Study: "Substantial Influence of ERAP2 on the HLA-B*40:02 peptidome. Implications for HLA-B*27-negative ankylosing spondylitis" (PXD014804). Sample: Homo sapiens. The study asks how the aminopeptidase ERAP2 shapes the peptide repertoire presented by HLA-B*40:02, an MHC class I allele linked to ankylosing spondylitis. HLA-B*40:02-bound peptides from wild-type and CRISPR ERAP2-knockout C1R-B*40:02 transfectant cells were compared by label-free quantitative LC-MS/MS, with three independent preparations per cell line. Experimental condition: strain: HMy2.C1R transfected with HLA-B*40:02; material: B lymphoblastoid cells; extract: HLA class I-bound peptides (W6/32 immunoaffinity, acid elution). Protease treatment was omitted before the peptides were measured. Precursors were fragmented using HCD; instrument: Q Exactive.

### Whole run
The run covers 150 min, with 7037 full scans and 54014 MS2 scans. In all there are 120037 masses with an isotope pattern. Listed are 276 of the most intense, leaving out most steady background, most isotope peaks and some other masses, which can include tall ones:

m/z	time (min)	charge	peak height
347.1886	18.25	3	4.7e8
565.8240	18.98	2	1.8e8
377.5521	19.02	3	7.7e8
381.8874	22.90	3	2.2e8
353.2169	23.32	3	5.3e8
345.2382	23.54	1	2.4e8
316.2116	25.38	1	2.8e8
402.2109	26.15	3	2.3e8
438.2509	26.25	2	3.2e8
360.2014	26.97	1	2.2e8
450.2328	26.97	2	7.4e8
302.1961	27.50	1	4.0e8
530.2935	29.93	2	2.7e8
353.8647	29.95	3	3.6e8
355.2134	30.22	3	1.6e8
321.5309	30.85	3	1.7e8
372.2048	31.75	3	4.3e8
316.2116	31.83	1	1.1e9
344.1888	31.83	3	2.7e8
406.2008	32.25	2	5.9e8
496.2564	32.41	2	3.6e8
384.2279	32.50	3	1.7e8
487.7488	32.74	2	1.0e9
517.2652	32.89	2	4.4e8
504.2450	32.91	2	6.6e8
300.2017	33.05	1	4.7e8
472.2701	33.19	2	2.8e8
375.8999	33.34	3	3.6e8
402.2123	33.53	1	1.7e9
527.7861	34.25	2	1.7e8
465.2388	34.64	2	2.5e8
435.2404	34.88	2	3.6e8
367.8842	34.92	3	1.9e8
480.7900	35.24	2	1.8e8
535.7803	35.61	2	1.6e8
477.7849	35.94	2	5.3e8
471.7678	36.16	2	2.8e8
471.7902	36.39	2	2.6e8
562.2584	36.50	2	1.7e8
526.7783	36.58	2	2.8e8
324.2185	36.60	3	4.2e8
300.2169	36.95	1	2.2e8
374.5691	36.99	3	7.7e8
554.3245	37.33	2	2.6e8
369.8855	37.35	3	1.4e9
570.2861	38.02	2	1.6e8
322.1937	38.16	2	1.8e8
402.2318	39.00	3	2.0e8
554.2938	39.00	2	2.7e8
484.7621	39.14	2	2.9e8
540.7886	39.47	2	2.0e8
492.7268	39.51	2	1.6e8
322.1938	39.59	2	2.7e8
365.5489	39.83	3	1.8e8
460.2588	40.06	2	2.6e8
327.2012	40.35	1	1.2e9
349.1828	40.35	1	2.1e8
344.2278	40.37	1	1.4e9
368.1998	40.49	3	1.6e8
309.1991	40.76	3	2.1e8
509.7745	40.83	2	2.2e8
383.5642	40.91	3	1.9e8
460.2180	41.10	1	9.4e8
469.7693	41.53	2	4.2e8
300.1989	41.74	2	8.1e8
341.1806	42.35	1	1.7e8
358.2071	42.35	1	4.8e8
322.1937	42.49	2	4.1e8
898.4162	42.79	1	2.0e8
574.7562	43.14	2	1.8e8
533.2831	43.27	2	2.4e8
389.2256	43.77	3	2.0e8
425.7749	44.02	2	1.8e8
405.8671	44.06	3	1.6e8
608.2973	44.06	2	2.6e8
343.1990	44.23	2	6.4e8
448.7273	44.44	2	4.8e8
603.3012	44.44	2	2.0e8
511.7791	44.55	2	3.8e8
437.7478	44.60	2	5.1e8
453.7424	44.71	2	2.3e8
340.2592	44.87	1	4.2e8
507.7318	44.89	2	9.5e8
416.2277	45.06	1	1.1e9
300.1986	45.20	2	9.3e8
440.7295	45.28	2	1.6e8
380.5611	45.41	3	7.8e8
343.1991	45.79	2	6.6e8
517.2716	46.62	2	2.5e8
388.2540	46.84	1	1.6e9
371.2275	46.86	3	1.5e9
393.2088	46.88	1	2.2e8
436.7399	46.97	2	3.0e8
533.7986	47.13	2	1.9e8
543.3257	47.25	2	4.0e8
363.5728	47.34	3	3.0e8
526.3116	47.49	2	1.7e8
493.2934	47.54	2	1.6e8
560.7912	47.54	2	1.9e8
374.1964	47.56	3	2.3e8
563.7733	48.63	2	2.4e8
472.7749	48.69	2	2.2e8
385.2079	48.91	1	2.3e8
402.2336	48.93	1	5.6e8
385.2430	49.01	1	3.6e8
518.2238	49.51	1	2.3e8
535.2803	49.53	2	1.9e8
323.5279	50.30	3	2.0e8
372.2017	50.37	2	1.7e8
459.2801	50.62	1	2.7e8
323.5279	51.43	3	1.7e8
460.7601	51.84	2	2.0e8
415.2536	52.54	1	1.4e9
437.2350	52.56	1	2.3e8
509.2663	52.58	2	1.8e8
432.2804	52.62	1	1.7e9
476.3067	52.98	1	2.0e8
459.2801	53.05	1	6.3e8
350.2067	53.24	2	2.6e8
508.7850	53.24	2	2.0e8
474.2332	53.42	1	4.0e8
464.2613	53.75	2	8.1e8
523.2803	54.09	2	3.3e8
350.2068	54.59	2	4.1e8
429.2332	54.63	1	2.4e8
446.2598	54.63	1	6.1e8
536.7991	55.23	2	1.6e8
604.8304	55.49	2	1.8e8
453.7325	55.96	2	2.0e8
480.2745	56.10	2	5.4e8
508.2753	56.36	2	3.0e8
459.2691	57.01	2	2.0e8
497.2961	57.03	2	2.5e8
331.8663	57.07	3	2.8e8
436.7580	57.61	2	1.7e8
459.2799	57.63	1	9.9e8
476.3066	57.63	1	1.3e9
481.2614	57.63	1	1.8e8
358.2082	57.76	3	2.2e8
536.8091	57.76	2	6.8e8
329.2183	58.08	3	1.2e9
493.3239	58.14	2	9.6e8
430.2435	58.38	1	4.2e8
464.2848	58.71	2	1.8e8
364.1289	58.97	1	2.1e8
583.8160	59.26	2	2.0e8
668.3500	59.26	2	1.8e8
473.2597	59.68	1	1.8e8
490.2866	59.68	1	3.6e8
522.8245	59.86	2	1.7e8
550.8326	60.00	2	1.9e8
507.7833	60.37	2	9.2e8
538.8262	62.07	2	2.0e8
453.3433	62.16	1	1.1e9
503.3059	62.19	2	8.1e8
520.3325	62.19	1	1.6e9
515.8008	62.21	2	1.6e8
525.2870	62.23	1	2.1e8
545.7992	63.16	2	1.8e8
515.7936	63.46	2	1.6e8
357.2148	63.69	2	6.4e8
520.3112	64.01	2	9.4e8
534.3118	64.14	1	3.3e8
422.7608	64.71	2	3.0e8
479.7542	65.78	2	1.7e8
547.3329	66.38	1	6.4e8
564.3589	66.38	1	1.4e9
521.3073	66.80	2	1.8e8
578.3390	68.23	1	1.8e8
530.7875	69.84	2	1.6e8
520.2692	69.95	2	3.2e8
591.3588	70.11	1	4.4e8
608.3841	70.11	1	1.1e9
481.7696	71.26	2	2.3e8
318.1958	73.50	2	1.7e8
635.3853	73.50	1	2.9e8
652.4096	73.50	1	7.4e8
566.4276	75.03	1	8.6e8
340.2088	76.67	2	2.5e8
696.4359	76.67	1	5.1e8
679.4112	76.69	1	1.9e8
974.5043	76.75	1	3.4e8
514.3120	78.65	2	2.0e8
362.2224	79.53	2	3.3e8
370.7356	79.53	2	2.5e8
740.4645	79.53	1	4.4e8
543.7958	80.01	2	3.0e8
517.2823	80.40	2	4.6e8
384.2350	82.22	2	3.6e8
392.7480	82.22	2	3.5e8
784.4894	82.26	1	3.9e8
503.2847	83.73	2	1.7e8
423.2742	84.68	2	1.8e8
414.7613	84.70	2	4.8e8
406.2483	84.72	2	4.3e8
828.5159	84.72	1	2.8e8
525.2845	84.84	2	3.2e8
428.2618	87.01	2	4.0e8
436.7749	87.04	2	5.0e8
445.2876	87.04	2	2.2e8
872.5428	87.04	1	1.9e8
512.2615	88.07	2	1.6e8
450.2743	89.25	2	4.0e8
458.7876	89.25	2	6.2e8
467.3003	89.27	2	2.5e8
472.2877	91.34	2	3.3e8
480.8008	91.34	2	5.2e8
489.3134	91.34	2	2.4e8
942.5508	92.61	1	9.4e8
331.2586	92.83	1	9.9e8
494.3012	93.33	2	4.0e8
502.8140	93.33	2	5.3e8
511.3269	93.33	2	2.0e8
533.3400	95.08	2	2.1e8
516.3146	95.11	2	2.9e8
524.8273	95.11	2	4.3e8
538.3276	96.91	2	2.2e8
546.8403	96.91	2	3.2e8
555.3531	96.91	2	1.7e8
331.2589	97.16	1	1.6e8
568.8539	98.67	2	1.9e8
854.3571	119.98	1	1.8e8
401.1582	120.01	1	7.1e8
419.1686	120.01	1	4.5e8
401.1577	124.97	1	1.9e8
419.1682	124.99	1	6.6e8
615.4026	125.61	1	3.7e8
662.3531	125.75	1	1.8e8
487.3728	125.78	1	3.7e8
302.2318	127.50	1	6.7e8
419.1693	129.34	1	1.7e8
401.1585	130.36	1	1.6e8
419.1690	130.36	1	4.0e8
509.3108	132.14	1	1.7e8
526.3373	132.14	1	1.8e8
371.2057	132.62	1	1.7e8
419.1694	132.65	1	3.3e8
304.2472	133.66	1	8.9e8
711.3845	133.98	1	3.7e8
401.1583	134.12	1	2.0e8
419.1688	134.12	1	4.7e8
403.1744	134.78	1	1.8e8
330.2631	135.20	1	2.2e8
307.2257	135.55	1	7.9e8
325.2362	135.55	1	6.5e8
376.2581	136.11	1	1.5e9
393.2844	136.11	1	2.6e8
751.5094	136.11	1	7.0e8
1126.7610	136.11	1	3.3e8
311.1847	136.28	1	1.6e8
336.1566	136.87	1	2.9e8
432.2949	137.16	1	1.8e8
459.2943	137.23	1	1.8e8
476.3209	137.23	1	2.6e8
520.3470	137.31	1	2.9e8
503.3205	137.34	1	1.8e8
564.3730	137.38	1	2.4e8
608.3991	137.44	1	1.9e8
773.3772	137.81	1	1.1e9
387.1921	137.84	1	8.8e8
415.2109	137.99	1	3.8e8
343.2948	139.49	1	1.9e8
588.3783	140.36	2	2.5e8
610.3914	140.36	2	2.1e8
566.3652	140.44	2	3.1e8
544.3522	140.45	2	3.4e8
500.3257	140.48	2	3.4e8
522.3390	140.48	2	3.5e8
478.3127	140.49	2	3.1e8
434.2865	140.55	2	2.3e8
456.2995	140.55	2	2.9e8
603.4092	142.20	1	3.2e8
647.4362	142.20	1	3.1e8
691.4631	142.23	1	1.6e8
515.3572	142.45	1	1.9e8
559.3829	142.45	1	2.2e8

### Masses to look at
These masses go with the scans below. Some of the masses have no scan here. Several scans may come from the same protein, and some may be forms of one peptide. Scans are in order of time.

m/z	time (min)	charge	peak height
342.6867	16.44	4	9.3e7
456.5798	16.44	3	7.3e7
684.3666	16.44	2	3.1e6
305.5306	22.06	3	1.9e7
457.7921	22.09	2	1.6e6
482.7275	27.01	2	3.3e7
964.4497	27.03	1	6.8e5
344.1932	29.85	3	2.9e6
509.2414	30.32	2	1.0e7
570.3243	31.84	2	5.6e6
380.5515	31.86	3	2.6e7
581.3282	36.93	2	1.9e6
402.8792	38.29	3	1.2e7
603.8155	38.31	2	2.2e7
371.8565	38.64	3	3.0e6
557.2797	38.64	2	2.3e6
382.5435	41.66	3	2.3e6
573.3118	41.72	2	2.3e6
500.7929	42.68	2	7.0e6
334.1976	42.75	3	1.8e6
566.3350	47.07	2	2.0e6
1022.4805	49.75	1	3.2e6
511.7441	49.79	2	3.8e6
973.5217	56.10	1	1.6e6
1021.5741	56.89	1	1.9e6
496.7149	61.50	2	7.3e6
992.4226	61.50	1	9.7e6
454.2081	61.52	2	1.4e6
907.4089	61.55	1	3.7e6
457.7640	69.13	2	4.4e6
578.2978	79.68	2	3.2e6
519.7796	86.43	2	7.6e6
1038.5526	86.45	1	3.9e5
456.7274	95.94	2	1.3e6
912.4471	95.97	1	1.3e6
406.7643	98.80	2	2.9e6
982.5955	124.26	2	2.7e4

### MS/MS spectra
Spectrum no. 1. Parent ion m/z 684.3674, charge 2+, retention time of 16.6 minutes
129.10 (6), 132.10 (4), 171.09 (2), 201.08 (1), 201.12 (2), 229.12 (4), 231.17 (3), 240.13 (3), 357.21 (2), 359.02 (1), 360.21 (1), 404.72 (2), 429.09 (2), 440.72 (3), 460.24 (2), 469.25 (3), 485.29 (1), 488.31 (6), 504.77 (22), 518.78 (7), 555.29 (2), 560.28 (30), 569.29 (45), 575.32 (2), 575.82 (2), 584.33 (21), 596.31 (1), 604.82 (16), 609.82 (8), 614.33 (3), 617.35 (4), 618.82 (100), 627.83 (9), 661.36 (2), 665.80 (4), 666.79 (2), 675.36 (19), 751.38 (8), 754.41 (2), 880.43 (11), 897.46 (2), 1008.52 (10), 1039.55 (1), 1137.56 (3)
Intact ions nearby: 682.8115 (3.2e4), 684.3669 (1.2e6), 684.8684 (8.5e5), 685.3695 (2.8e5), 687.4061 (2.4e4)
Proposed sequence: AEKREHEKEVL
P(correct): 99%
Also possible: n/a
Fragment assignments: 132.10 -> y1, 201.08 -> b2, 201.12 -> EV-CO internal, 229.12 -> EV internal, 231.17 -> y2, 357.21 -> KEV internal, 360.21 -> y3, 440.72 -> b7++, 488.31 -> y4, 504.77 -> b8++, 560.28 -> b9-H2O++, 569.29 -> b9++, 575.32 -> y9-H2O++, 575.82 -> y9-NH3++, 584.33 -> y9++, 596.31 -> b5-H2O, 609.82 -> b10-H2O++, 614.33 -> b5, 617.35 -> y5, 618.82 -> b10++, 675.36 -> prec-H2O++, 751.38 -> b6, 754.41 -> y6, 880.43 -> b7, 1008.52 -> b8, 1039.55 -> y8, 1137.56 -> b9

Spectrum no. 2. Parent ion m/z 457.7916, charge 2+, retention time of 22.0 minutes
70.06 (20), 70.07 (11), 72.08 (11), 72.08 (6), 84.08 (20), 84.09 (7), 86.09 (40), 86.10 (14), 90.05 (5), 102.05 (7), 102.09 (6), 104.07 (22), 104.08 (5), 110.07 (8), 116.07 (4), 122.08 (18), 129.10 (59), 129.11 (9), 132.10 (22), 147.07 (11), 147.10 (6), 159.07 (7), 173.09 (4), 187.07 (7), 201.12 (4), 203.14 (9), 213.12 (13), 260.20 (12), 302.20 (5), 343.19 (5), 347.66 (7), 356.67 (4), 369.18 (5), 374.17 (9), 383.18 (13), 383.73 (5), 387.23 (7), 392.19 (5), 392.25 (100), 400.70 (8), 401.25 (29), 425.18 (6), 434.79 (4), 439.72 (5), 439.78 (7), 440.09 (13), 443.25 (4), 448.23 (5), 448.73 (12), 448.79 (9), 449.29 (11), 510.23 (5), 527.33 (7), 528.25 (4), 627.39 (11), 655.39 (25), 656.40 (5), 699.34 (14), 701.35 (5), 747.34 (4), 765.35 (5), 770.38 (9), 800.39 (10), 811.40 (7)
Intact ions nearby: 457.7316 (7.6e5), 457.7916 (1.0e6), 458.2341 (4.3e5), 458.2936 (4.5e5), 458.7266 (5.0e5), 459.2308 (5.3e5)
Proposed sequence: RELKGAKL
P(correct): 65%
Also possible: KREIQKI (confidence 10%)
Fragment assignments, assuming the first: 84.08 -> immonium K-NH3, 86.09 -> immonium L/I, 132.10 -> y1, 260.20 -> y2, 383.73 -> b7-NH3++, 392.25 -> b7++, 448.79 -> prec-H2O++, 527.33 -> b4, 627.39 -> a6, 655.39 -> b6

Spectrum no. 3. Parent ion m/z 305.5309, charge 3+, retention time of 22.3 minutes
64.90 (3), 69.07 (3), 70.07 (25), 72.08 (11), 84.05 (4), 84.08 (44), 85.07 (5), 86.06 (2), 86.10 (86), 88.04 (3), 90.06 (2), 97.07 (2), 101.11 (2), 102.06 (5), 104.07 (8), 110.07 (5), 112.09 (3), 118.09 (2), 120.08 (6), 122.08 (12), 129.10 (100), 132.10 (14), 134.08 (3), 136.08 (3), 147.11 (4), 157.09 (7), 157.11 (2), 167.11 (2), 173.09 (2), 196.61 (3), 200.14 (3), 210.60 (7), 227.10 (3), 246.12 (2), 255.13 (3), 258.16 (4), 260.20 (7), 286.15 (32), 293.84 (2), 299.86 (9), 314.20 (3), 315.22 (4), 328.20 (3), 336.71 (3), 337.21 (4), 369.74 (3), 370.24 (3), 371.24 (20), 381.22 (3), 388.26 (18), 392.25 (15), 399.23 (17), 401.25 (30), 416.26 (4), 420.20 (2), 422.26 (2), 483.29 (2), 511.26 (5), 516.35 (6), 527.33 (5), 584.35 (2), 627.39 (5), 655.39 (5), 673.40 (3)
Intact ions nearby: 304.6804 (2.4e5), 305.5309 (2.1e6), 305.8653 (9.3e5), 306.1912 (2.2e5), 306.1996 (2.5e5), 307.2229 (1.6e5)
Proposed sequence: RELKGAKL
P(correct): 99%
Also possible: n/a
Fragment assignments: 84.05 -> immonium E-H2O, 84.08 -> immonium K-NH3, 86.10 -> immonium L/I, 101.11 -> immonium K, 102.06 -> immonium E, 112.09 -> immonium R-NH3, 132.10 -> y1, 200.14 -> AK internal, 258.16 -> a2, 260.20 -> y2, 286.15 -> b2, 299.86 -> prec-NH3+++, 315.22 -> y6++, 328.20 -> b6++, 370.24 -> y4-H2O, 371.24 -> a3, 381.22 -> b3-H2O, 388.26 -> y4, 392.25 -> b7++, 399.23 -> b3, 516.35 -> y5, 527.33 -> b4, 584.35 -> b5, 627.39 -> a6, 655.39 -> b6

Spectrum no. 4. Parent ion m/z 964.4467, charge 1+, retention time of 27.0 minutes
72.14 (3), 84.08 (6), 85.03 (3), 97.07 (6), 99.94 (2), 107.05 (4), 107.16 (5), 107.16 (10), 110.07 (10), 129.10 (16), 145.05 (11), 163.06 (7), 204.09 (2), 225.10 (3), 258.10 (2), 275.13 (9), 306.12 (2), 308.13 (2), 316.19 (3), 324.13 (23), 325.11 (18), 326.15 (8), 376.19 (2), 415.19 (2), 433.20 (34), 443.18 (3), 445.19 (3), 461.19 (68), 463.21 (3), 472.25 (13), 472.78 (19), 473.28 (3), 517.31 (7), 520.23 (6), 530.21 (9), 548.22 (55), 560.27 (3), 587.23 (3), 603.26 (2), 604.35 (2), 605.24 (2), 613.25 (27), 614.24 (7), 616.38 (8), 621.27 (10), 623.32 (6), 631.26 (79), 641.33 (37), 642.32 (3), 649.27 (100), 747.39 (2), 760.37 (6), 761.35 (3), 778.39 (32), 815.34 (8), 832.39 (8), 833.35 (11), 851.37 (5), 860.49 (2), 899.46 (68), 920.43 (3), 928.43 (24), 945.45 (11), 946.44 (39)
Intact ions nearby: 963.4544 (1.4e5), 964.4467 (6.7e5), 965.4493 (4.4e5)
Proposed sequence: GEHHSTPSL
P(correct): 99%
Also possible: n/a
Fragment assignments: 110.07 -> immonium H, 225.10 -> HS internal, 275.13 -> HH internal, 308.13 -> HST-H2O internal, 316.19 -> y3, 324.13 -> b3, 326.15 -> HST internal, 433.20 -> a4, 443.18 -> b4-H2O, 461.19 -> b4, 463.21 -> HHST internal, 530.21 -> b5-H2O, 548.22 -> b5, 621.27 -> a6, 623.32 -> y6-H2O, 631.26 -> b6-H2O, 641.33 -> y6, 649.27 -> b6, 760.37 -> y7-H2O, 778.39 -> y7, 815.34 -> b8-H2O, 833.35 -> b8, 946.44 -> prec-H2O

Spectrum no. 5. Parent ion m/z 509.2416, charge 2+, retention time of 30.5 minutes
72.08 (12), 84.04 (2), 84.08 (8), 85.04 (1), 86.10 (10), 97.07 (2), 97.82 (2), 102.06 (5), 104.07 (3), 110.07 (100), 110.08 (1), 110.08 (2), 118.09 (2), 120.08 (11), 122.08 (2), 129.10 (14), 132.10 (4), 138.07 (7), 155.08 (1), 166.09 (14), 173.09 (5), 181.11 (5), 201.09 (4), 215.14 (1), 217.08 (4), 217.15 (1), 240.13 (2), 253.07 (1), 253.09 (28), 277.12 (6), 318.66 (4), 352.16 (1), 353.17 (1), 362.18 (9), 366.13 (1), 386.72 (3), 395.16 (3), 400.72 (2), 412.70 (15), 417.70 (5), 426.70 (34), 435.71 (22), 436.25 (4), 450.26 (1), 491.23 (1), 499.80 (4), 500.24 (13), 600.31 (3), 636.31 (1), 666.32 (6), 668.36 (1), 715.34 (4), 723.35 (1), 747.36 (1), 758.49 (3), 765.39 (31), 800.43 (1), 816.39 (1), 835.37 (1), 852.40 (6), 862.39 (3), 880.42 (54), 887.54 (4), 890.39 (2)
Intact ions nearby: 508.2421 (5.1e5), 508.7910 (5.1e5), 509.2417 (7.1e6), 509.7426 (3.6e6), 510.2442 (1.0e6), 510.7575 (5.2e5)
Proposed sequence: HDVRQSEF
P(correct): 99%
Also possible: n/a
Fragment assignments: 72.08 -> immonium V, 84.04 -> immonium E-H2O, 102.06 -> immonium E, 110.07 -> immonium H, 120.08 -> immonium F, 166.09 -> y1, 217.08 -> SE internal, 253.09 -> b2, 277.12 -> y2-H2O, 318.66 -> b5++, 352.16 -> b3, 353.17 -> b6-H2O++, 362.18 -> b6++, 417.70 -> b7-H2O++, 426.70 -> b7++, 491.23 -> b4-NH3, 500.24 -> prec-H2O++, 666.32 -> y5, 723.35 -> b6, 765.39 -> y6, 835.37 -> b7-NH3, 852.40 -> b7, 880.42 -> y7

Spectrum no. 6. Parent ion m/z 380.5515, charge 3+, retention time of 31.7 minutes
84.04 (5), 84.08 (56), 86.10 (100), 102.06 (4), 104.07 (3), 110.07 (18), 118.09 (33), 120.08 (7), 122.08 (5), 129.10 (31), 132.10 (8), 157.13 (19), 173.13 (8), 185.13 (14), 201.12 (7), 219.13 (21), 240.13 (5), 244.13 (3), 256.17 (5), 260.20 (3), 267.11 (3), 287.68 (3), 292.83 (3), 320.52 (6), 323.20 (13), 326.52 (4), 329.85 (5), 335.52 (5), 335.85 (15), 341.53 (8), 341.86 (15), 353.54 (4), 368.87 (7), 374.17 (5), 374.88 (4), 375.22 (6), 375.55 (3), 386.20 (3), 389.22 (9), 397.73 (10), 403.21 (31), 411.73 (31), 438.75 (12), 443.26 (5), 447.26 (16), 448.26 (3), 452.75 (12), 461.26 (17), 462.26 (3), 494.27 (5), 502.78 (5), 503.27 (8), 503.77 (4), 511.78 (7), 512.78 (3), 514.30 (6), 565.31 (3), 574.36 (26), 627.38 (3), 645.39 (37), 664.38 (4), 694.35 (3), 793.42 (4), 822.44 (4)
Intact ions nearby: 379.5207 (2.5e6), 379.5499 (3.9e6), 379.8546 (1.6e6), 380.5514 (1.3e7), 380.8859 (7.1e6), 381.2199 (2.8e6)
Proposed sequence: KEKGLEHVTV
P(correct): 90%
Also possible: n/a
Fragment assignments: 84.04 -> immonium E-H2O, 84.08 -> immonium K-NH3, 86.10 -> immonium L/I, 102.06 -> immonium E, 110.07 -> immonium H, 118.09 -> y1, 201.12 -> y2-H2O, 219.13 -> y2, 240.13 -> b2-H2O, 267.11 -> EH internal, 374.88 -> prec-NH3+++, 403.21 -> b7-NH3++, 411.73 -> b7++, 443.26 -> b4, 452.75 -> b8-NH3++, 461.26 -> b8++, 502.78 -> b9-H2O++, 503.27 -> b9-NH3++, 511.78 -> b9++, 822.44 -> b7

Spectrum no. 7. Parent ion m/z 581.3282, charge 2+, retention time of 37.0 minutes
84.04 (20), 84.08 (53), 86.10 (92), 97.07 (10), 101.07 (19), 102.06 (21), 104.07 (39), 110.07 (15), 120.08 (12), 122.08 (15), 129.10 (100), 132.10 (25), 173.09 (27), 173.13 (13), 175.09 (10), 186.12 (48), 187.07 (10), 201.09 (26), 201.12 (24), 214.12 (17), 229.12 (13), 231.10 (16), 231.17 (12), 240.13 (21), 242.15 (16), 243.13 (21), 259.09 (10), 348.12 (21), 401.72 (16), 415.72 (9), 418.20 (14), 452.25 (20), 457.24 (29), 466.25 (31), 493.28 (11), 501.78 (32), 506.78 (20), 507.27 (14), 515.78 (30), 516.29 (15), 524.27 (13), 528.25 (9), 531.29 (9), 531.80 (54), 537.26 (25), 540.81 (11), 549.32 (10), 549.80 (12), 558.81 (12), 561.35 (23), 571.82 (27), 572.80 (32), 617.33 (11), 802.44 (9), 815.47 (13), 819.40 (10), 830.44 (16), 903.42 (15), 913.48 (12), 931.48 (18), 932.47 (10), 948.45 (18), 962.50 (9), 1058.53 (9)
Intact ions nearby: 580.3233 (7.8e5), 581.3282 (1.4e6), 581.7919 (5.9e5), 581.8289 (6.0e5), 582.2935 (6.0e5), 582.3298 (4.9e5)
Proposed sequence: no peptide assigned

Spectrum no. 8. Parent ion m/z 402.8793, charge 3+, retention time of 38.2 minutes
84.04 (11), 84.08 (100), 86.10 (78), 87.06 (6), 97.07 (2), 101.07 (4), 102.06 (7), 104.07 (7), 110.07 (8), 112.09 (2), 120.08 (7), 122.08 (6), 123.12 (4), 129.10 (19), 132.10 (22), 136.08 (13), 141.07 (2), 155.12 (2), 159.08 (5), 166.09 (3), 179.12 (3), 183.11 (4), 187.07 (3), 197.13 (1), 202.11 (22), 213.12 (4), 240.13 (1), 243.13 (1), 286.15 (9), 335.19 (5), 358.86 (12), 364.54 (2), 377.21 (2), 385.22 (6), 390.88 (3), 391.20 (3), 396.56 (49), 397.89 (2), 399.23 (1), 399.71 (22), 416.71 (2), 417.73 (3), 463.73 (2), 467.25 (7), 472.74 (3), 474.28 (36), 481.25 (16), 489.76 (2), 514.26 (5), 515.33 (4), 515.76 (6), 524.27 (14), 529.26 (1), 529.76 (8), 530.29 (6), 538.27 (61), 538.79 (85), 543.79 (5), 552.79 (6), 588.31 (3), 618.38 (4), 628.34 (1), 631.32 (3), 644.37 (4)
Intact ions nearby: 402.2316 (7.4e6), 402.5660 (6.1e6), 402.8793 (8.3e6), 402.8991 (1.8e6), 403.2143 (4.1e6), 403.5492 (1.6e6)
Proposed sequence: REVQREYNL
P(correct): 90%
Also possible: IERRNEYNL (confidence 5%)
Fragment assignments, assuming the first: 84.04 -> immonium E-H2O, 86.10 -> immonium L/I, 87.06 -> immonium N, 101.07 -> immonium Q, 102.06 -> immonium E, 112.09 -> immonium R-NH3, 132.10 -> y1, 136.08 -> immonium Y, 286.15 -> b2, 335.19 -> b5++, 385.22 -> b3, 391.20 -> b6-NH3++, 399.71 -> b6++, 472.74 -> b7-NH3++, 481.25 -> b7++, 529.26 -> b8-H2O++, 538.27 -> b8++

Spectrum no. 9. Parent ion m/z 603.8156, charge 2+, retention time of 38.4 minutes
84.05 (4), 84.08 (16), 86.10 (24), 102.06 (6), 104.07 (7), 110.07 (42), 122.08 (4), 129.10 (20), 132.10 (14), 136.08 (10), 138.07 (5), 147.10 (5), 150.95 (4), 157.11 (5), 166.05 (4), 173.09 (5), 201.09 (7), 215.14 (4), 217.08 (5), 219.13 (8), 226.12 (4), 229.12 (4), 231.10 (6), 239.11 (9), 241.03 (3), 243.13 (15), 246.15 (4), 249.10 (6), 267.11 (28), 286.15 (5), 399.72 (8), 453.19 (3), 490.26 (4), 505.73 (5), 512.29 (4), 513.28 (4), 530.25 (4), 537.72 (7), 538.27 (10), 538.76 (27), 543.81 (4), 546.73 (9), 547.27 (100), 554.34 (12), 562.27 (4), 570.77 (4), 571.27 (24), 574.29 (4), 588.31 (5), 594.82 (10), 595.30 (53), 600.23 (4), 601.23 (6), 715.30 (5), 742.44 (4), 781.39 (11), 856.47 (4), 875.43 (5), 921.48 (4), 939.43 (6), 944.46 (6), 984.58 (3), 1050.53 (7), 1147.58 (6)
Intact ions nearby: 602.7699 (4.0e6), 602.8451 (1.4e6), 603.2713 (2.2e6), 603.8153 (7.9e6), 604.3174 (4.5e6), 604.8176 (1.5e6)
Same neutral mass as scan 8, at another charge and at about the same time. The peaks in common include scan 8's b2, b6++, b8++ and y1.
Proposed sequence: REVQREYNL
P(correct): 99%
Also possible: n/a
Fragment assignments: 84.05 -> immonium E-H2O, 86.10 -> immonium L/I, 102.06 -> immonium E, 132.10 -> y1, 136.08 -> immonium Y, 229.12 -> y2-NH3, 246.15 -> y2, 286.15 -> b2, 399.72 -> b6++, 513.28 -> b4, 538.27 -> b8++, 594.82 -> prec-H2O++, 595.30 -> prec-NH3++, 781.39 -> b6-NH3, 921.48 -> y7, 944.46 -> b7-NH3, 1050.53 -> y8

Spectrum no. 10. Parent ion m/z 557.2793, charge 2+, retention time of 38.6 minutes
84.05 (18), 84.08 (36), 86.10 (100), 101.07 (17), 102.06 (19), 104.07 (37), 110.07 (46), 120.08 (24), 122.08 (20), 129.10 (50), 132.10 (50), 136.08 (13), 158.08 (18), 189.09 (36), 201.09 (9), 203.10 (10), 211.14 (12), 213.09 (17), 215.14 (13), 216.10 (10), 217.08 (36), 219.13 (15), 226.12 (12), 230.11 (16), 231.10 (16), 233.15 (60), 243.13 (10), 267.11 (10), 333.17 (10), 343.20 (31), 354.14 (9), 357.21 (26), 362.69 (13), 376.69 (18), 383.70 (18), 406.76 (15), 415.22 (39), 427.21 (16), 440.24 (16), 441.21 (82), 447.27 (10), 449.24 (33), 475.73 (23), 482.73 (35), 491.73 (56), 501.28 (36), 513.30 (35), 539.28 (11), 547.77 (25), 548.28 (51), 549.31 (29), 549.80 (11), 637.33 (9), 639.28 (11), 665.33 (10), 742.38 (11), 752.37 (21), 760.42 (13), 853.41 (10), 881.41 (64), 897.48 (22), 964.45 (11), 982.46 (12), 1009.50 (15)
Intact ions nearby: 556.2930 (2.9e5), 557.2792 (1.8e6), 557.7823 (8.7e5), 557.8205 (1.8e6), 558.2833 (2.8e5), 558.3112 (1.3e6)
Proposed sequence: SEHRELETL
P(correct): 99%
Also possible: n/a
Fragment assignments: 84.05 -> immonium E-H2O, 86.10 -> immonium L/I, 102.06 -> immonium E, 110.07 -> immonium H, 132.10 -> y1, 189.09 -> a2, 203.10 -> ET-CO internal, 213.09 -> ET-H2O internal, 215.14 -> y2-H2O, 217.08 -> b2, 231.10 -> ET internal, 233.15 -> y2, 243.13 -> EL internal, 267.11 -> EH internal, 354.14 -> b3, 376.69 -> b6++, 440.24 -> y7-H2O++, 441.21 -> b7++, 449.24 -> y7++, 482.73 -> b8-H2O++, 491.73 -> b8++, 548.28 -> prec-H2O++, 639.28 -> b5, 752.37 -> b6, 760.42 -> y6, 853.41 -> a7, 881.41 -> b7, 897.48 -> y7, 964.45 -> b8-H2O, 982.46 -> b8

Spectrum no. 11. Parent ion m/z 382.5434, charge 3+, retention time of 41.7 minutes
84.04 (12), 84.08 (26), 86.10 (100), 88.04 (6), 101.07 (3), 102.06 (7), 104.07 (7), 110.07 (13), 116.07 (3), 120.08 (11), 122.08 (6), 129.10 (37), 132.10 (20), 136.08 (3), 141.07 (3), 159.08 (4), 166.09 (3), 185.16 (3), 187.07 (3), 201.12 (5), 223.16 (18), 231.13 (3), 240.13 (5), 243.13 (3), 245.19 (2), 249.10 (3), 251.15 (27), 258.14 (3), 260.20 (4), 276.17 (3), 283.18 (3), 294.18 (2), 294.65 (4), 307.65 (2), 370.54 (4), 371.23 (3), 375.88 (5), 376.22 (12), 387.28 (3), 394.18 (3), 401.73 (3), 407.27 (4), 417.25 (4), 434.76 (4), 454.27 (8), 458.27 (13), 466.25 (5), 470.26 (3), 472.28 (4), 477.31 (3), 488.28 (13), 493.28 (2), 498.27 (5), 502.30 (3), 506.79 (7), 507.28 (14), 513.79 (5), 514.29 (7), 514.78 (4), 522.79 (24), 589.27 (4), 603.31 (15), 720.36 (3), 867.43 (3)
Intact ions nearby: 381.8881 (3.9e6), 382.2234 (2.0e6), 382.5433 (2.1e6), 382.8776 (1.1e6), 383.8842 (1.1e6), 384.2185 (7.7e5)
Proposed sequence: KELTADAREL
P(correct): 99%
Also possible: n/a
Fragment assignments: 84.04 -> immonium E-H2O, 84.08 -> immonium K-NH3, 86.10 -> immonium L/I, 88.04 -> immonium D, 102.06 -> immonium E, 132.10 -> y1, 240.13 -> b2-H2O, 243.13 -> y2-H2O, 258.14 -> b2, 371.23 -> b3, 417.25 -> y3, 454.27 -> b4-H2O, 472.28 -> b4, 488.28 -> y4, 603.31 -> y5

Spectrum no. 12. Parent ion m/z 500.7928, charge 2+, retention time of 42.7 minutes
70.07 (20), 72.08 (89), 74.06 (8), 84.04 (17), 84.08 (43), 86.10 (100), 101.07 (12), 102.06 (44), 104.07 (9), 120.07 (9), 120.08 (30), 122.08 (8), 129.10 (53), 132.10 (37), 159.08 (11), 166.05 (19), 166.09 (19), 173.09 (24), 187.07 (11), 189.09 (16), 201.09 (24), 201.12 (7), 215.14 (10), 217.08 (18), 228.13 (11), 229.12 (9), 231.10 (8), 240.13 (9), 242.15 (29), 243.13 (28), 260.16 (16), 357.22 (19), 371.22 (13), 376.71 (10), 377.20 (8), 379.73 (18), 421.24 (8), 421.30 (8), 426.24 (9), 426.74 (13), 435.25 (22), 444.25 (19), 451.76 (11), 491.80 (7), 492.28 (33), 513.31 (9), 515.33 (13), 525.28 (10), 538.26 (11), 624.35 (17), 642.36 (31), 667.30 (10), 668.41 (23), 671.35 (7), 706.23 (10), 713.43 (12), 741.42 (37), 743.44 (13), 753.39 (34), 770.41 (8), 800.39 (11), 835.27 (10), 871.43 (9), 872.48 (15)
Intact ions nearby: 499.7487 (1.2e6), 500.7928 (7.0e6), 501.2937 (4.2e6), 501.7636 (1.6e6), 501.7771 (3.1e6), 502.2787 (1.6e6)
Proposed sequence: KEDLRVQL
P(correct): 95%
Also possible: n/a
Fragment assignments: 72.08 -> immonium V, 84.04 -> immonium E-H2O, 84.08 -> immonium K-NH3, 86.10 -> immonium L/I, 101.07 -> immonium Q, 102.06 -> immonium E, 132.10 -> y1, 201.12 -> DL-CO internal, 228.13 -> VQ internal, 229.12 -> DL internal, 240.13 -> b2-H2O, 242.15 -> y2-H2O, 243.13 -> y2-NH3, 260.16 -> y2, 371.22 -> b6++, 426.24 -> b7-H2O++, 426.74 -> b7-NH3++, 435.25 -> b7++, 492.28 -> prec-NH3++, 515.33 -> y4, 624.35 -> b5-H2O, 642.36 -> b5, 713.43 -> a6, 741.42 -> b6, 743.44 -> y6, 872.48 -> y7

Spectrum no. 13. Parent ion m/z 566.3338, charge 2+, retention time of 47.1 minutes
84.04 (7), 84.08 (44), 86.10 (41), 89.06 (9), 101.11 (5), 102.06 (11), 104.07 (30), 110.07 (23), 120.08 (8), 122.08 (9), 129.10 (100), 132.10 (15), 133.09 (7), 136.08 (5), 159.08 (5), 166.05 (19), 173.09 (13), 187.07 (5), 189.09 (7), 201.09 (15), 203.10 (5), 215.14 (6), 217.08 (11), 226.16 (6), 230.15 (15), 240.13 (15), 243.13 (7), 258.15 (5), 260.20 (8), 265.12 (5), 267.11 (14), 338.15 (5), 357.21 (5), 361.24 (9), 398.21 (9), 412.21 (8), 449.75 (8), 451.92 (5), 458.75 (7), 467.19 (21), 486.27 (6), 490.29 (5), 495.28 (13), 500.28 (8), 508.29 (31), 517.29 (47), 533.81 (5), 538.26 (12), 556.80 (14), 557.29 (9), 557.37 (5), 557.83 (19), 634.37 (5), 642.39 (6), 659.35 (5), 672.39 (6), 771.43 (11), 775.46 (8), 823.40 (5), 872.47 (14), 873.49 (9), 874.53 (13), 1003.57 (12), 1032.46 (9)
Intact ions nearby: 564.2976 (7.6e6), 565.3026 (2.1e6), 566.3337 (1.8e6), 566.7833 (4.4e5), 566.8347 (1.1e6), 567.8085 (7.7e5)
Proposed sequence: KEVTAIETKL
P(correct): 99%
Also possible: n/a
Fragment assignments: 84.04 -> immonium E-H2O, 84.08 -> immonium K-NH3, 86.10 -> immonium L/I, 101.11 -> a1, 102.06 -> immonium E, 132.10 -> y1, 230.15 -> a2, 240.13 -> b2-H2O, 258.15 -> b2, 260.20 -> y2, 357.21 -> b3, 361.24 -> y3, 490.29 -> y4, 557.83 -> prec-NH3++, 642.39 -> b6, 771.43 -> b7, 775.46 -> y7, 872.47 -> b8, 874.53 -> y8, 1003.57 -> y9

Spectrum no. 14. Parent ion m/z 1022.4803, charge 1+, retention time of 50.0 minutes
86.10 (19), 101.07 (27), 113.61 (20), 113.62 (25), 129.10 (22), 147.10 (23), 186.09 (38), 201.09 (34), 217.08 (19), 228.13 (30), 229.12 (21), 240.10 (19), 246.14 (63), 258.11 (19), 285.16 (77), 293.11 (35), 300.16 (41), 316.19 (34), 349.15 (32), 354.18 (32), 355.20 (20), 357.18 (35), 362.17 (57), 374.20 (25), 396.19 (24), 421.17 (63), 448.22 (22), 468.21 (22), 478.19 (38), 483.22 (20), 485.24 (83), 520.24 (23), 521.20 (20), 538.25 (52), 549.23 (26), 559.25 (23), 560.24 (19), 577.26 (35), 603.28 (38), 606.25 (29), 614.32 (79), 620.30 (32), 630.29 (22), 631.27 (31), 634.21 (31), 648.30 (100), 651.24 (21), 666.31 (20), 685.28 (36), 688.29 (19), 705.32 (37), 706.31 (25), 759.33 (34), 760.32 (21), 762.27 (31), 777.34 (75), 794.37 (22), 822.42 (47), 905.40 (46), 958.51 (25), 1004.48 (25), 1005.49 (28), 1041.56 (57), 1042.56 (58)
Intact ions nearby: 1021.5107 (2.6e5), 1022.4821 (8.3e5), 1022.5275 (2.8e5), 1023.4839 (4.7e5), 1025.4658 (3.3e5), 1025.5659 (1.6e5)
Proposed sequence: AEVGQYEQV
P(correct): 99%
Also possible: n/a
Fragment assignments: 101.07 -> immonium Q, 201.09 -> b2, 228.13 -> y2-H2O, 246.14 -> y2, 285.16 -> VGQ internal, 300.16 -> b3, 349.15 -> GQY internal, 357.18 -> b4, 421.17 -> QYE internal, 448.22 -> VGQY internal, 468.21 -> b5-NH3, 478.19 -> GQYE internal, 485.24 -> b5, 520.24 -> y4-H2O, 538.25 -> y4, 549.23 -> QYEQ internal, 620.30 -> a6, 630.29 -> b6-H2O, 631.27 -> b6-NH3, 648.30 -> b6, 666.31 -> y5, 705.32 -> y6-H2O, 706.31 -> y6-NH3, 759.33 -> b7-H2O, 760.32 -> b7-NH3, 777.34 -> b7, 905.40 -> b8

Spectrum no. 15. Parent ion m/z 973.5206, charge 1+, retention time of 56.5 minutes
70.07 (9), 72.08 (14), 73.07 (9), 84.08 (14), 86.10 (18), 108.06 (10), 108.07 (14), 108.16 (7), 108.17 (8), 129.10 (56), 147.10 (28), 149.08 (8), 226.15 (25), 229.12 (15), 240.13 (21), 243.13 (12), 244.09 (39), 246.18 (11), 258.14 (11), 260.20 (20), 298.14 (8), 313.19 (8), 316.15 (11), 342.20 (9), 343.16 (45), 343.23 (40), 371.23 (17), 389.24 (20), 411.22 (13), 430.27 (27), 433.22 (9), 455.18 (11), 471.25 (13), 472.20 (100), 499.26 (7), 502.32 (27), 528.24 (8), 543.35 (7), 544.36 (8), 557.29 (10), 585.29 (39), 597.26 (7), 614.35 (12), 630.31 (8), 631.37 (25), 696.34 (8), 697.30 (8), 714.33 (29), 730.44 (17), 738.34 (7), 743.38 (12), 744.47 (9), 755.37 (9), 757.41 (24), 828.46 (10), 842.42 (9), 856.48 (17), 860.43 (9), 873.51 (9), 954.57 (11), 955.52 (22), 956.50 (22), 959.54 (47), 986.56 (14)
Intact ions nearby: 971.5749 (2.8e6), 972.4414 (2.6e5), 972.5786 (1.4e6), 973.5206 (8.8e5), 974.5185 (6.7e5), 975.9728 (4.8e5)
Proposed sequence: NEVEIEKL
P(correct): 99%
Also possible: n/a
Fragment assignments: 72.08 -> immonium V, 84.08 -> immonium K-NH3, 86.10 -> immonium L/I, 229.12 -> EV internal, 240.13 -> EK-H2O internal, 243.13 -> EI internal, 244.09 -> b2, 258.14 -> EK internal, 260.20 -> y2, 342.20 -> VEI internal, 343.16 -> b3, 371.23 -> y3-H2O, 389.24 -> y3, 455.18 -> b4-NH3, 471.25 -> EVEI internal, 472.20 -> b4, 502.32 -> y4, 557.29 -> a5, 585.29 -> b5, 631.37 -> y5, 697.30 -> b6-NH3, 714.33 -> b6, 730.44 -> y6, 842.42 -> b7, 956.50 -> prec-NH3

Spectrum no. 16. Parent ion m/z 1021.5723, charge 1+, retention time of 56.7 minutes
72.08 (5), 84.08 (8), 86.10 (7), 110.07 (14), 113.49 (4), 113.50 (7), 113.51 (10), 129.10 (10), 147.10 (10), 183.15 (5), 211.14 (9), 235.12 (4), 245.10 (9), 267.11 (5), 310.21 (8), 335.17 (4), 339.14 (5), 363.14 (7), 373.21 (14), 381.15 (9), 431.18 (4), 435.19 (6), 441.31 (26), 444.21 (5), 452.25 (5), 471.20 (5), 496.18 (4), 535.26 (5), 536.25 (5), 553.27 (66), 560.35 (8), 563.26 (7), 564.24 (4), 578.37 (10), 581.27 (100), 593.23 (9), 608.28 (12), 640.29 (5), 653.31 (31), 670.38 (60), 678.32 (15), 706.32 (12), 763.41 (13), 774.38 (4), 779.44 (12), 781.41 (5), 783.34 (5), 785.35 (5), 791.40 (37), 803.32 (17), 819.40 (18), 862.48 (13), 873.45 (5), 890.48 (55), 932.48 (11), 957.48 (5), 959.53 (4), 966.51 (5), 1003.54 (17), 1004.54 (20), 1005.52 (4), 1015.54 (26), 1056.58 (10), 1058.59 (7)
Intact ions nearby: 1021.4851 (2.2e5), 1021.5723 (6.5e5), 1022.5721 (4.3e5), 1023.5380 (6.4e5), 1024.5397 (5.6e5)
Proposed sequence: IESNHPIVL
P(correct): 99%
Also possible: n/a
Fragment assignments: 72.08 -> immonium V, 86.10 -> immonium L/I, 110.07 -> immonium H, 183.15 -> PI-CO internal, 211.14 -> PI internal, 235.12 -> HP internal, 310.21 -> PIV internal, 339.14 -> SNH internal, 441.31 -> y4, 444.21 -> b4, 553.27 -> a5, 563.26 -> b5-H2O, 564.24 -> b5-NH3, 578.37 -> y5, 581.27 -> b5, 678.32 -> b6, 763.41 -> a7, 774.38 -> b7-NH3, 779.44 -> y7, 791.40 -> b7, 862.48 -> a8, 873.45 -> b8-NH3, 890.48 -> b8, 1004.54 -> prec-NH3

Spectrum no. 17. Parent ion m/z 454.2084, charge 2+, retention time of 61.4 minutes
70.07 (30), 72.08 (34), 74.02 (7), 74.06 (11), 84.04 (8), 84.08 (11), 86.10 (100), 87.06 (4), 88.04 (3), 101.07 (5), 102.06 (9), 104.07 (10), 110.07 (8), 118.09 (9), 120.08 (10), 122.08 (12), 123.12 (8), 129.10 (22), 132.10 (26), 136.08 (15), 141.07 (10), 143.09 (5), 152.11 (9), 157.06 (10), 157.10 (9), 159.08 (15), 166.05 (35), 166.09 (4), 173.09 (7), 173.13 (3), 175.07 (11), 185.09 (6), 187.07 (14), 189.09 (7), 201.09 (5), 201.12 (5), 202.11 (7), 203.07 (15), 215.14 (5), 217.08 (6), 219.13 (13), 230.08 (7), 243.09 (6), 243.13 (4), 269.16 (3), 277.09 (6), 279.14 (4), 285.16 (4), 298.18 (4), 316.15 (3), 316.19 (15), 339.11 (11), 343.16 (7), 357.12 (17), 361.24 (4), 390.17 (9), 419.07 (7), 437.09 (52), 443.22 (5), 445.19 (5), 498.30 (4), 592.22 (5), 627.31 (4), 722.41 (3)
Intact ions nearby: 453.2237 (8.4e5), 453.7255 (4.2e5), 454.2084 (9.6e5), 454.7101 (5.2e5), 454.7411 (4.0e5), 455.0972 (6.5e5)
Proposed sequence: SDLEM(ox)PSL
P(correct): 99%
Also possible: n/a
Fragment assignments: 70.07 -> immonium P, 84.04 -> immonium E-H2O, 86.10 -> immonium L/I, 88.04 -> immonium D, 102.06 -> immonium E, 132.10 -> y1, 175.07 -> a2, 201.12 -> y2-H2O, 203.07 -> b2, 219.13 -> y2, 298.18 -> y3-H2O, 316.15 -> b3, 316.19 -> y3, 390.17 -> LEM(ox) internal, 445.19 -> b4, 592.22 -> b5

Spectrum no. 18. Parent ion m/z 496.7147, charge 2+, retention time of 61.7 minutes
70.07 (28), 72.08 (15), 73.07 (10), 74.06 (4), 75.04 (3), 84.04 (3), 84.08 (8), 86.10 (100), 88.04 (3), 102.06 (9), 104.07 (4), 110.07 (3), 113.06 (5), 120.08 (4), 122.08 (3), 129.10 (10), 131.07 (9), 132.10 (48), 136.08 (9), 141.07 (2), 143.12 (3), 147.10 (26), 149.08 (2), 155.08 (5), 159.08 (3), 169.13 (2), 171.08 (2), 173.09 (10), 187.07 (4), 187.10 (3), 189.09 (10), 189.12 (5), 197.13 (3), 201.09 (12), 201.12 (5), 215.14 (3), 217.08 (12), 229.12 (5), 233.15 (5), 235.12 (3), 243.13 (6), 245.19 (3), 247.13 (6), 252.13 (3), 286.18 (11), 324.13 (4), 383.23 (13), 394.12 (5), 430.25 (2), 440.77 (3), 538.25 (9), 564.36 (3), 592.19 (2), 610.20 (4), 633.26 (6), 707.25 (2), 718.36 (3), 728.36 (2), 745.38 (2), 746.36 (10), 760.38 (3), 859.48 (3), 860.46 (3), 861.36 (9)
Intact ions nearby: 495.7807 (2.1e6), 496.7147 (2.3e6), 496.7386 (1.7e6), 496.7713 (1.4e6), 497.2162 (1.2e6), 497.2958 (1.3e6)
Proposed sequence: SEYDDPPGL
P(correct): 99%
Also possible: n/a
Fragment assignments: 70.07 -> immonium P, 84.04 -> immonium E-H2O, 86.10 -> immonium L/I, 88.04 -> immonium D, 102.06 -> immonium E, 132.10 -> y1, 136.08 -> immonium Y, 155.08 -> PG internal, 189.09 -> a2, 189.12 -> y2, 217.08 -> b2, 252.13 -> PPG internal, 286.18 -> y3, 383.23 -> y4, 394.12 -> YDD internal, 592.19 -> b5-H2O, 610.20 -> b5, 707.25 -> b6

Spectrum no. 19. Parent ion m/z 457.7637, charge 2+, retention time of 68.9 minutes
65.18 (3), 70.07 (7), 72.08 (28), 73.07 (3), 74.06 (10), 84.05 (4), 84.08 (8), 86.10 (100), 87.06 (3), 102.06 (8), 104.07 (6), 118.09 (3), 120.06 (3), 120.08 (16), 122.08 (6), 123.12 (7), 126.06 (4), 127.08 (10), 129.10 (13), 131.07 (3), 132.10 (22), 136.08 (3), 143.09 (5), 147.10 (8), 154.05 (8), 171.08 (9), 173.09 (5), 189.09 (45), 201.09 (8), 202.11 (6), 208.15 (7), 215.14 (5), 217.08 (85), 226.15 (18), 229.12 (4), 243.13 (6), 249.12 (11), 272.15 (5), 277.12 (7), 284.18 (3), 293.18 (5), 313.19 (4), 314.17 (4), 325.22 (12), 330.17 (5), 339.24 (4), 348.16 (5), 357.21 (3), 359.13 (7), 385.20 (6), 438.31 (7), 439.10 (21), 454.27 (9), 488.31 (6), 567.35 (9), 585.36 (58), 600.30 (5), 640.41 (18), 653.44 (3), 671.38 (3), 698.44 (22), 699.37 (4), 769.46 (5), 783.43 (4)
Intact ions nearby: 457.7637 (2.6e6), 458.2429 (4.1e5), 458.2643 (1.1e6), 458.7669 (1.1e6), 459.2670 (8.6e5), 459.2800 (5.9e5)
Proposed sequence: SELPKVEL
P(correct): 55%
Also possible: SEIPEKVI (confidence 40%)
Fragment assignments, assuming the first: 70.07 -> immonium P, 72.08 -> immonium V, 84.05 -> immonium E-H2O, 84.08 -> immonium K-NH3, 86.10 -> immonium L/I, 102.06 -> immonium E, 132.10 -> y1, 189.09 -> a2, 217.08 -> b2, 226.15 -> PK internal, 229.12 -> VE internal, 243.13 -> y2-H2O, 293.18 -> y5++, 325.22 -> PKV internal, 330.17 -> b3, 339.24 -> LPK internal, 357.21 -> KVE internal, 438.31 -> LPKV internal, 454.27 -> PKVE internal, 488.31 -> y4, 567.35 -> y5-H2O, 585.36 -> y5, 698.44 -> y6, 783.43 -> b7

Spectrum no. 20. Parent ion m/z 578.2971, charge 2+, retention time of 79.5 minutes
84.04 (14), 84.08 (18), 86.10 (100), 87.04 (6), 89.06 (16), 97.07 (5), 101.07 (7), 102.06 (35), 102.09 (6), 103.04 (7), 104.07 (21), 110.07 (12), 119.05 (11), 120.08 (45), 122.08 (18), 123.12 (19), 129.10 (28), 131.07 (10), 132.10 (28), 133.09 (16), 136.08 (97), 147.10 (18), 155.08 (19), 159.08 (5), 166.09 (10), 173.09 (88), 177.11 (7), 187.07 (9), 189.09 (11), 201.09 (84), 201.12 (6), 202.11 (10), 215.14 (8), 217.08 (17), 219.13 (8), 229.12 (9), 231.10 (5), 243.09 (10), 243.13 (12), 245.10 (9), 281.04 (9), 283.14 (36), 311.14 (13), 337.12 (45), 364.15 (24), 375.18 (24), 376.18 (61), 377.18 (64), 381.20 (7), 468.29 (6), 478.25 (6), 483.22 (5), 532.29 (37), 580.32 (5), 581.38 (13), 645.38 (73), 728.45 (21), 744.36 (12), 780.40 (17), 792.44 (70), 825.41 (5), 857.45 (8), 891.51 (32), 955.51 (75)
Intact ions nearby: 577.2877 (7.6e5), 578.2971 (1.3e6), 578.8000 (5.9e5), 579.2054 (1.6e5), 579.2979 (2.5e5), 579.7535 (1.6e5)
Proposed sequence: AEYFLRPM(ox)L
P(correct): 99%
Also possible: n/a
Fragment assignments: 84.04 -> immonium E-H2O, 86.10 -> immonium L/I, 102.06 -> immonium E, 120.08 -> immonium F, 132.10 -> y1, 136.08 -> immonium Y, 173.09 -> a2, 201.09 -> b2, 215.14 -> y2-CH4SO, 245.10 -> PM(ox) internal, 283.14 -> YF-CO internal, 311.14 -> YF internal, 364.15 -> b3, 532.29 -> y4, 645.38 -> y5, 728.45 -> y6-CH4SO, 780.40 -> b6, 792.44 -> y6, 891.51 -> y7-CH4SO, 955.51 -> y7

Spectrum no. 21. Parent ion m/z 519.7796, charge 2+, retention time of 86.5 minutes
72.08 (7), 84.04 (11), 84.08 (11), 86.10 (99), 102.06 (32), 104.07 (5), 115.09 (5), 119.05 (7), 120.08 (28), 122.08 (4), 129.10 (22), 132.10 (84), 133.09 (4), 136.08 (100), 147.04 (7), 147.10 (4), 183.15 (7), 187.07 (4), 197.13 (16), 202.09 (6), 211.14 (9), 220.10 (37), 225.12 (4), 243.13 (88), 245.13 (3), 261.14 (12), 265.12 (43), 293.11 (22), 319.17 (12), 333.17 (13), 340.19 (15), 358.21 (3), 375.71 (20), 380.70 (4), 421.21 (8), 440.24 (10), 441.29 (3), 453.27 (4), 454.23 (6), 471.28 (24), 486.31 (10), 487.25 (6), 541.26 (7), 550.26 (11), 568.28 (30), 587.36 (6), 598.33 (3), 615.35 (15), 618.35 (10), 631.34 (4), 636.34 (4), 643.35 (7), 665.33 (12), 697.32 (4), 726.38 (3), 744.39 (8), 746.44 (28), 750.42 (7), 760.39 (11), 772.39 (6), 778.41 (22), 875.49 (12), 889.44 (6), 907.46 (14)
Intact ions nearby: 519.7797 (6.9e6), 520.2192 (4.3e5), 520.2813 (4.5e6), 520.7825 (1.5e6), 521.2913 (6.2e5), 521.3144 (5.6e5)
Proposed sequence: YEKFPLEL
P(correct): 99%
Also possible: n/a
Fragment assignments: 84.04 -> immonium E-H2O, 84.08 -> immonium K-NH3, 86.10 -> immonium L/I, 102.06 -> immonium E, 120.08 -> immonium F, 132.10 -> y1, 136.08 -> immonium Y, 183.15 -> PL-CO internal, 211.14 -> PL internal, 243.13 -> y2-H2O, 245.13 -> FP internal, 261.14 -> y2, 265.12 -> a2, 293.11 -> b2, 333.17 -> b5++, 340.19 -> PLE internal, 358.21 -> FPL internal, 421.21 -> b3, 453.27 -> y4-H2O, 454.23 -> b7++, 471.28 -> y4, 486.31 -> KFPL internal, 487.25 -> FPLE internal, 550.26 -> b4-H2O, 568.28 -> b4, 618.35 -> y5, 665.33 -> b5, 746.44 -> y6, 750.42 -> a6, 778.41 -> b6, 875.49 -> y7, 889.44 -> b7-H2O, 907.46 -> b7

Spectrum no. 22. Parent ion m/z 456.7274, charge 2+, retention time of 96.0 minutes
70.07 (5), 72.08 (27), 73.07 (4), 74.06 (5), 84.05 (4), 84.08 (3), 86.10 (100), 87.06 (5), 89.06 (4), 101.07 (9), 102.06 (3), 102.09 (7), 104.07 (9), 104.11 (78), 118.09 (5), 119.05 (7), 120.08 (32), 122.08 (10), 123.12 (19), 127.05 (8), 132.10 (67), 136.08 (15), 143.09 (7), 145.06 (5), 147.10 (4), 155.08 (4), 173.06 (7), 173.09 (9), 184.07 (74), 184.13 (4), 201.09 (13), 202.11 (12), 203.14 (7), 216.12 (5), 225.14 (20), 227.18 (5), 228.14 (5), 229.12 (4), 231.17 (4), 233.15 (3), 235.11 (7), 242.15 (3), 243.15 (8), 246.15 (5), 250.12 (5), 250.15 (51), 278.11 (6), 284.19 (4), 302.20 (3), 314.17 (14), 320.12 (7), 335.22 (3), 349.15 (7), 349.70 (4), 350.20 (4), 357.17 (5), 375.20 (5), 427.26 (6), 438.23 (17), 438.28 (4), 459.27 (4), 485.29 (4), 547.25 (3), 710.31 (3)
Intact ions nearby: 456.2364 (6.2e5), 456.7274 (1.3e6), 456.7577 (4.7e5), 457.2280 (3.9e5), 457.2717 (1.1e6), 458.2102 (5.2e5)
Proposed sequence: GDFLNYAL
P(correct): 95%
Also possible: n/a
Fragment assignments: 86.10 -> immonium L/I, 87.06 -> immonium N, 120.08 -> immonium F, 132.10 -> y1, 136.08 -> immonium Y, 145.06 -> a2, 173.06 -> b2, 203.14 -> y2, 320.12 -> b3, 349.15 -> NYA internal, 375.20 -> FLN internal, 547.25 -> b5, 710.31 -> b6

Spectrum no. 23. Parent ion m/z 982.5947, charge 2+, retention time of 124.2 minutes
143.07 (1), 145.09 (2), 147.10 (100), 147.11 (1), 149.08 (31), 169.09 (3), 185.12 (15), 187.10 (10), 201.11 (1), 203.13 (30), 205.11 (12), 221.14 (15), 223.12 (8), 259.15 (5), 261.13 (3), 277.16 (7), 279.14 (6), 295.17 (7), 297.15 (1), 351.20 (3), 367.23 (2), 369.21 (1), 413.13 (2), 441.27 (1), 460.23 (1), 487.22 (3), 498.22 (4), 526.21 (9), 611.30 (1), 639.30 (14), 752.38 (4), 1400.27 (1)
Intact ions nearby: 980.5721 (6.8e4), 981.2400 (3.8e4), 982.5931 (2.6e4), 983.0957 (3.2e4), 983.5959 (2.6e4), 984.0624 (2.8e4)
Proposed sequence: unknown

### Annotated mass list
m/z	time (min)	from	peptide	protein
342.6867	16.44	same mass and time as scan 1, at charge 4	AEKREHEKEVL	STMN1
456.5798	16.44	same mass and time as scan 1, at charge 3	AEKREHEKEVL	STMN1
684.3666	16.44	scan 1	AEKREHEKEVL	STMN1
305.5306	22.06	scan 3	RELKGAKL	SMC1A
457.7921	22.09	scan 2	RELKGAKL (uncertain)	SMC1A, if the peptide is right
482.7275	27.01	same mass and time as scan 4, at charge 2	GEHHSTPSL	MYB
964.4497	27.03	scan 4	GEHHSTPSL	MYB
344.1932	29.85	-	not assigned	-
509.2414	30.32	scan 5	HDVRQSEF	CNOT1
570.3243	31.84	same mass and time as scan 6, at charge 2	KEKGLEHVTV	ENY2
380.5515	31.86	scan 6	KEKGLEHVTV	ENY2
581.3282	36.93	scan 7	not assigned	-
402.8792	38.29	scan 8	REVQREYNL	FAF1
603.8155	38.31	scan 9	REVQREYNL	FAF1
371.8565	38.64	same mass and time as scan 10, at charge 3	SEHRELETL	CNTROB
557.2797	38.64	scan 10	SEHRELETL	CNTROB
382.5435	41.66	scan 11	KELTADAREL	LIMS1
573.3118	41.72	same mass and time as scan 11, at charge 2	KELTADAREL	LIMS1
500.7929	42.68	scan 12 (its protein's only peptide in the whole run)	KEDLRVQL	KANSL3 (rests on one peptide)
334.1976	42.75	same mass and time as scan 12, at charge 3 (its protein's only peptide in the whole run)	KEDLRVQL	KANSL3 (rests on one peptide)
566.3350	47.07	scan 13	KEVTAIETKL	SMC1A
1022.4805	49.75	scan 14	AEVGQYEQV	CNOT1
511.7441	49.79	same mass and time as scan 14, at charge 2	AEVGQYEQV	CNOT1
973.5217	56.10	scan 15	NEVEIEKL	SMC1A
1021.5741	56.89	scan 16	IESNHPIVL	IPO5
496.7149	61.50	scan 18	SEYDDPPGL	CNOT1
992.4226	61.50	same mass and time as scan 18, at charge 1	SEYDDPPGL	CNOT1
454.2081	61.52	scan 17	SDLEM(ox)PSL	MYB
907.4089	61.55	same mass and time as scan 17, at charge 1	SDLEM(ox)PSL	MYB
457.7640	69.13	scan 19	SELPKVEL (uncertain)	MAPDA, if the peptide is right
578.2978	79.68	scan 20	AEYFLRPM(ox)L	IPO5
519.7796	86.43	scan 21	YEKFPLEL	LIMS1 (or a close relative)
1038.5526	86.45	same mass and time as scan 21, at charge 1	YEKFPLEL	LIMS1 (or a close relative)
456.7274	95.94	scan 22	GDFLNYAL	UBR5
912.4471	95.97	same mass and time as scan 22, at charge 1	GDFLNYAL	UBR5
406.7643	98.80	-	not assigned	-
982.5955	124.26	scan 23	not assigned	-

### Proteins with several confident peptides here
- Scans 3, 13 and 15: 3 peptides of Structural maintenance of chromosomes protein 1A (SMC1A, Q14683). These scans cover residues 231-238, 586-593 and 910-919 of its 1233 residues. Scan 2 may belong here too.
- Scans 4 and 17: 2 peptides of Transcriptional activator Myb (MYB, P10242). These scans cover residues 349-357 and 412-419 of its 640 residues.
- Scans 5, 14 and 18: 3 peptides of CCR4-NOT transcription complex subunit 1 (CNOT1, A5YKK6). These scans cover residues 461-469, 1840-1848 and 1978-1985 of its 2376 residues.
- Scans 11 and 21: 2 peptides of LIM and senescent cell antigen-like-containing domain protein 1 (LIMS1, P48059). These scans cover residues 166-175 and 304-311 of its 325 residues. 1 of the peptides could also come from a close relative.
- Scans 16 and 20: 2 peptides of Importin-5 (IPO5, O00410). These scans cover residues 903-911 and 1020-1028 of its 1097 residues.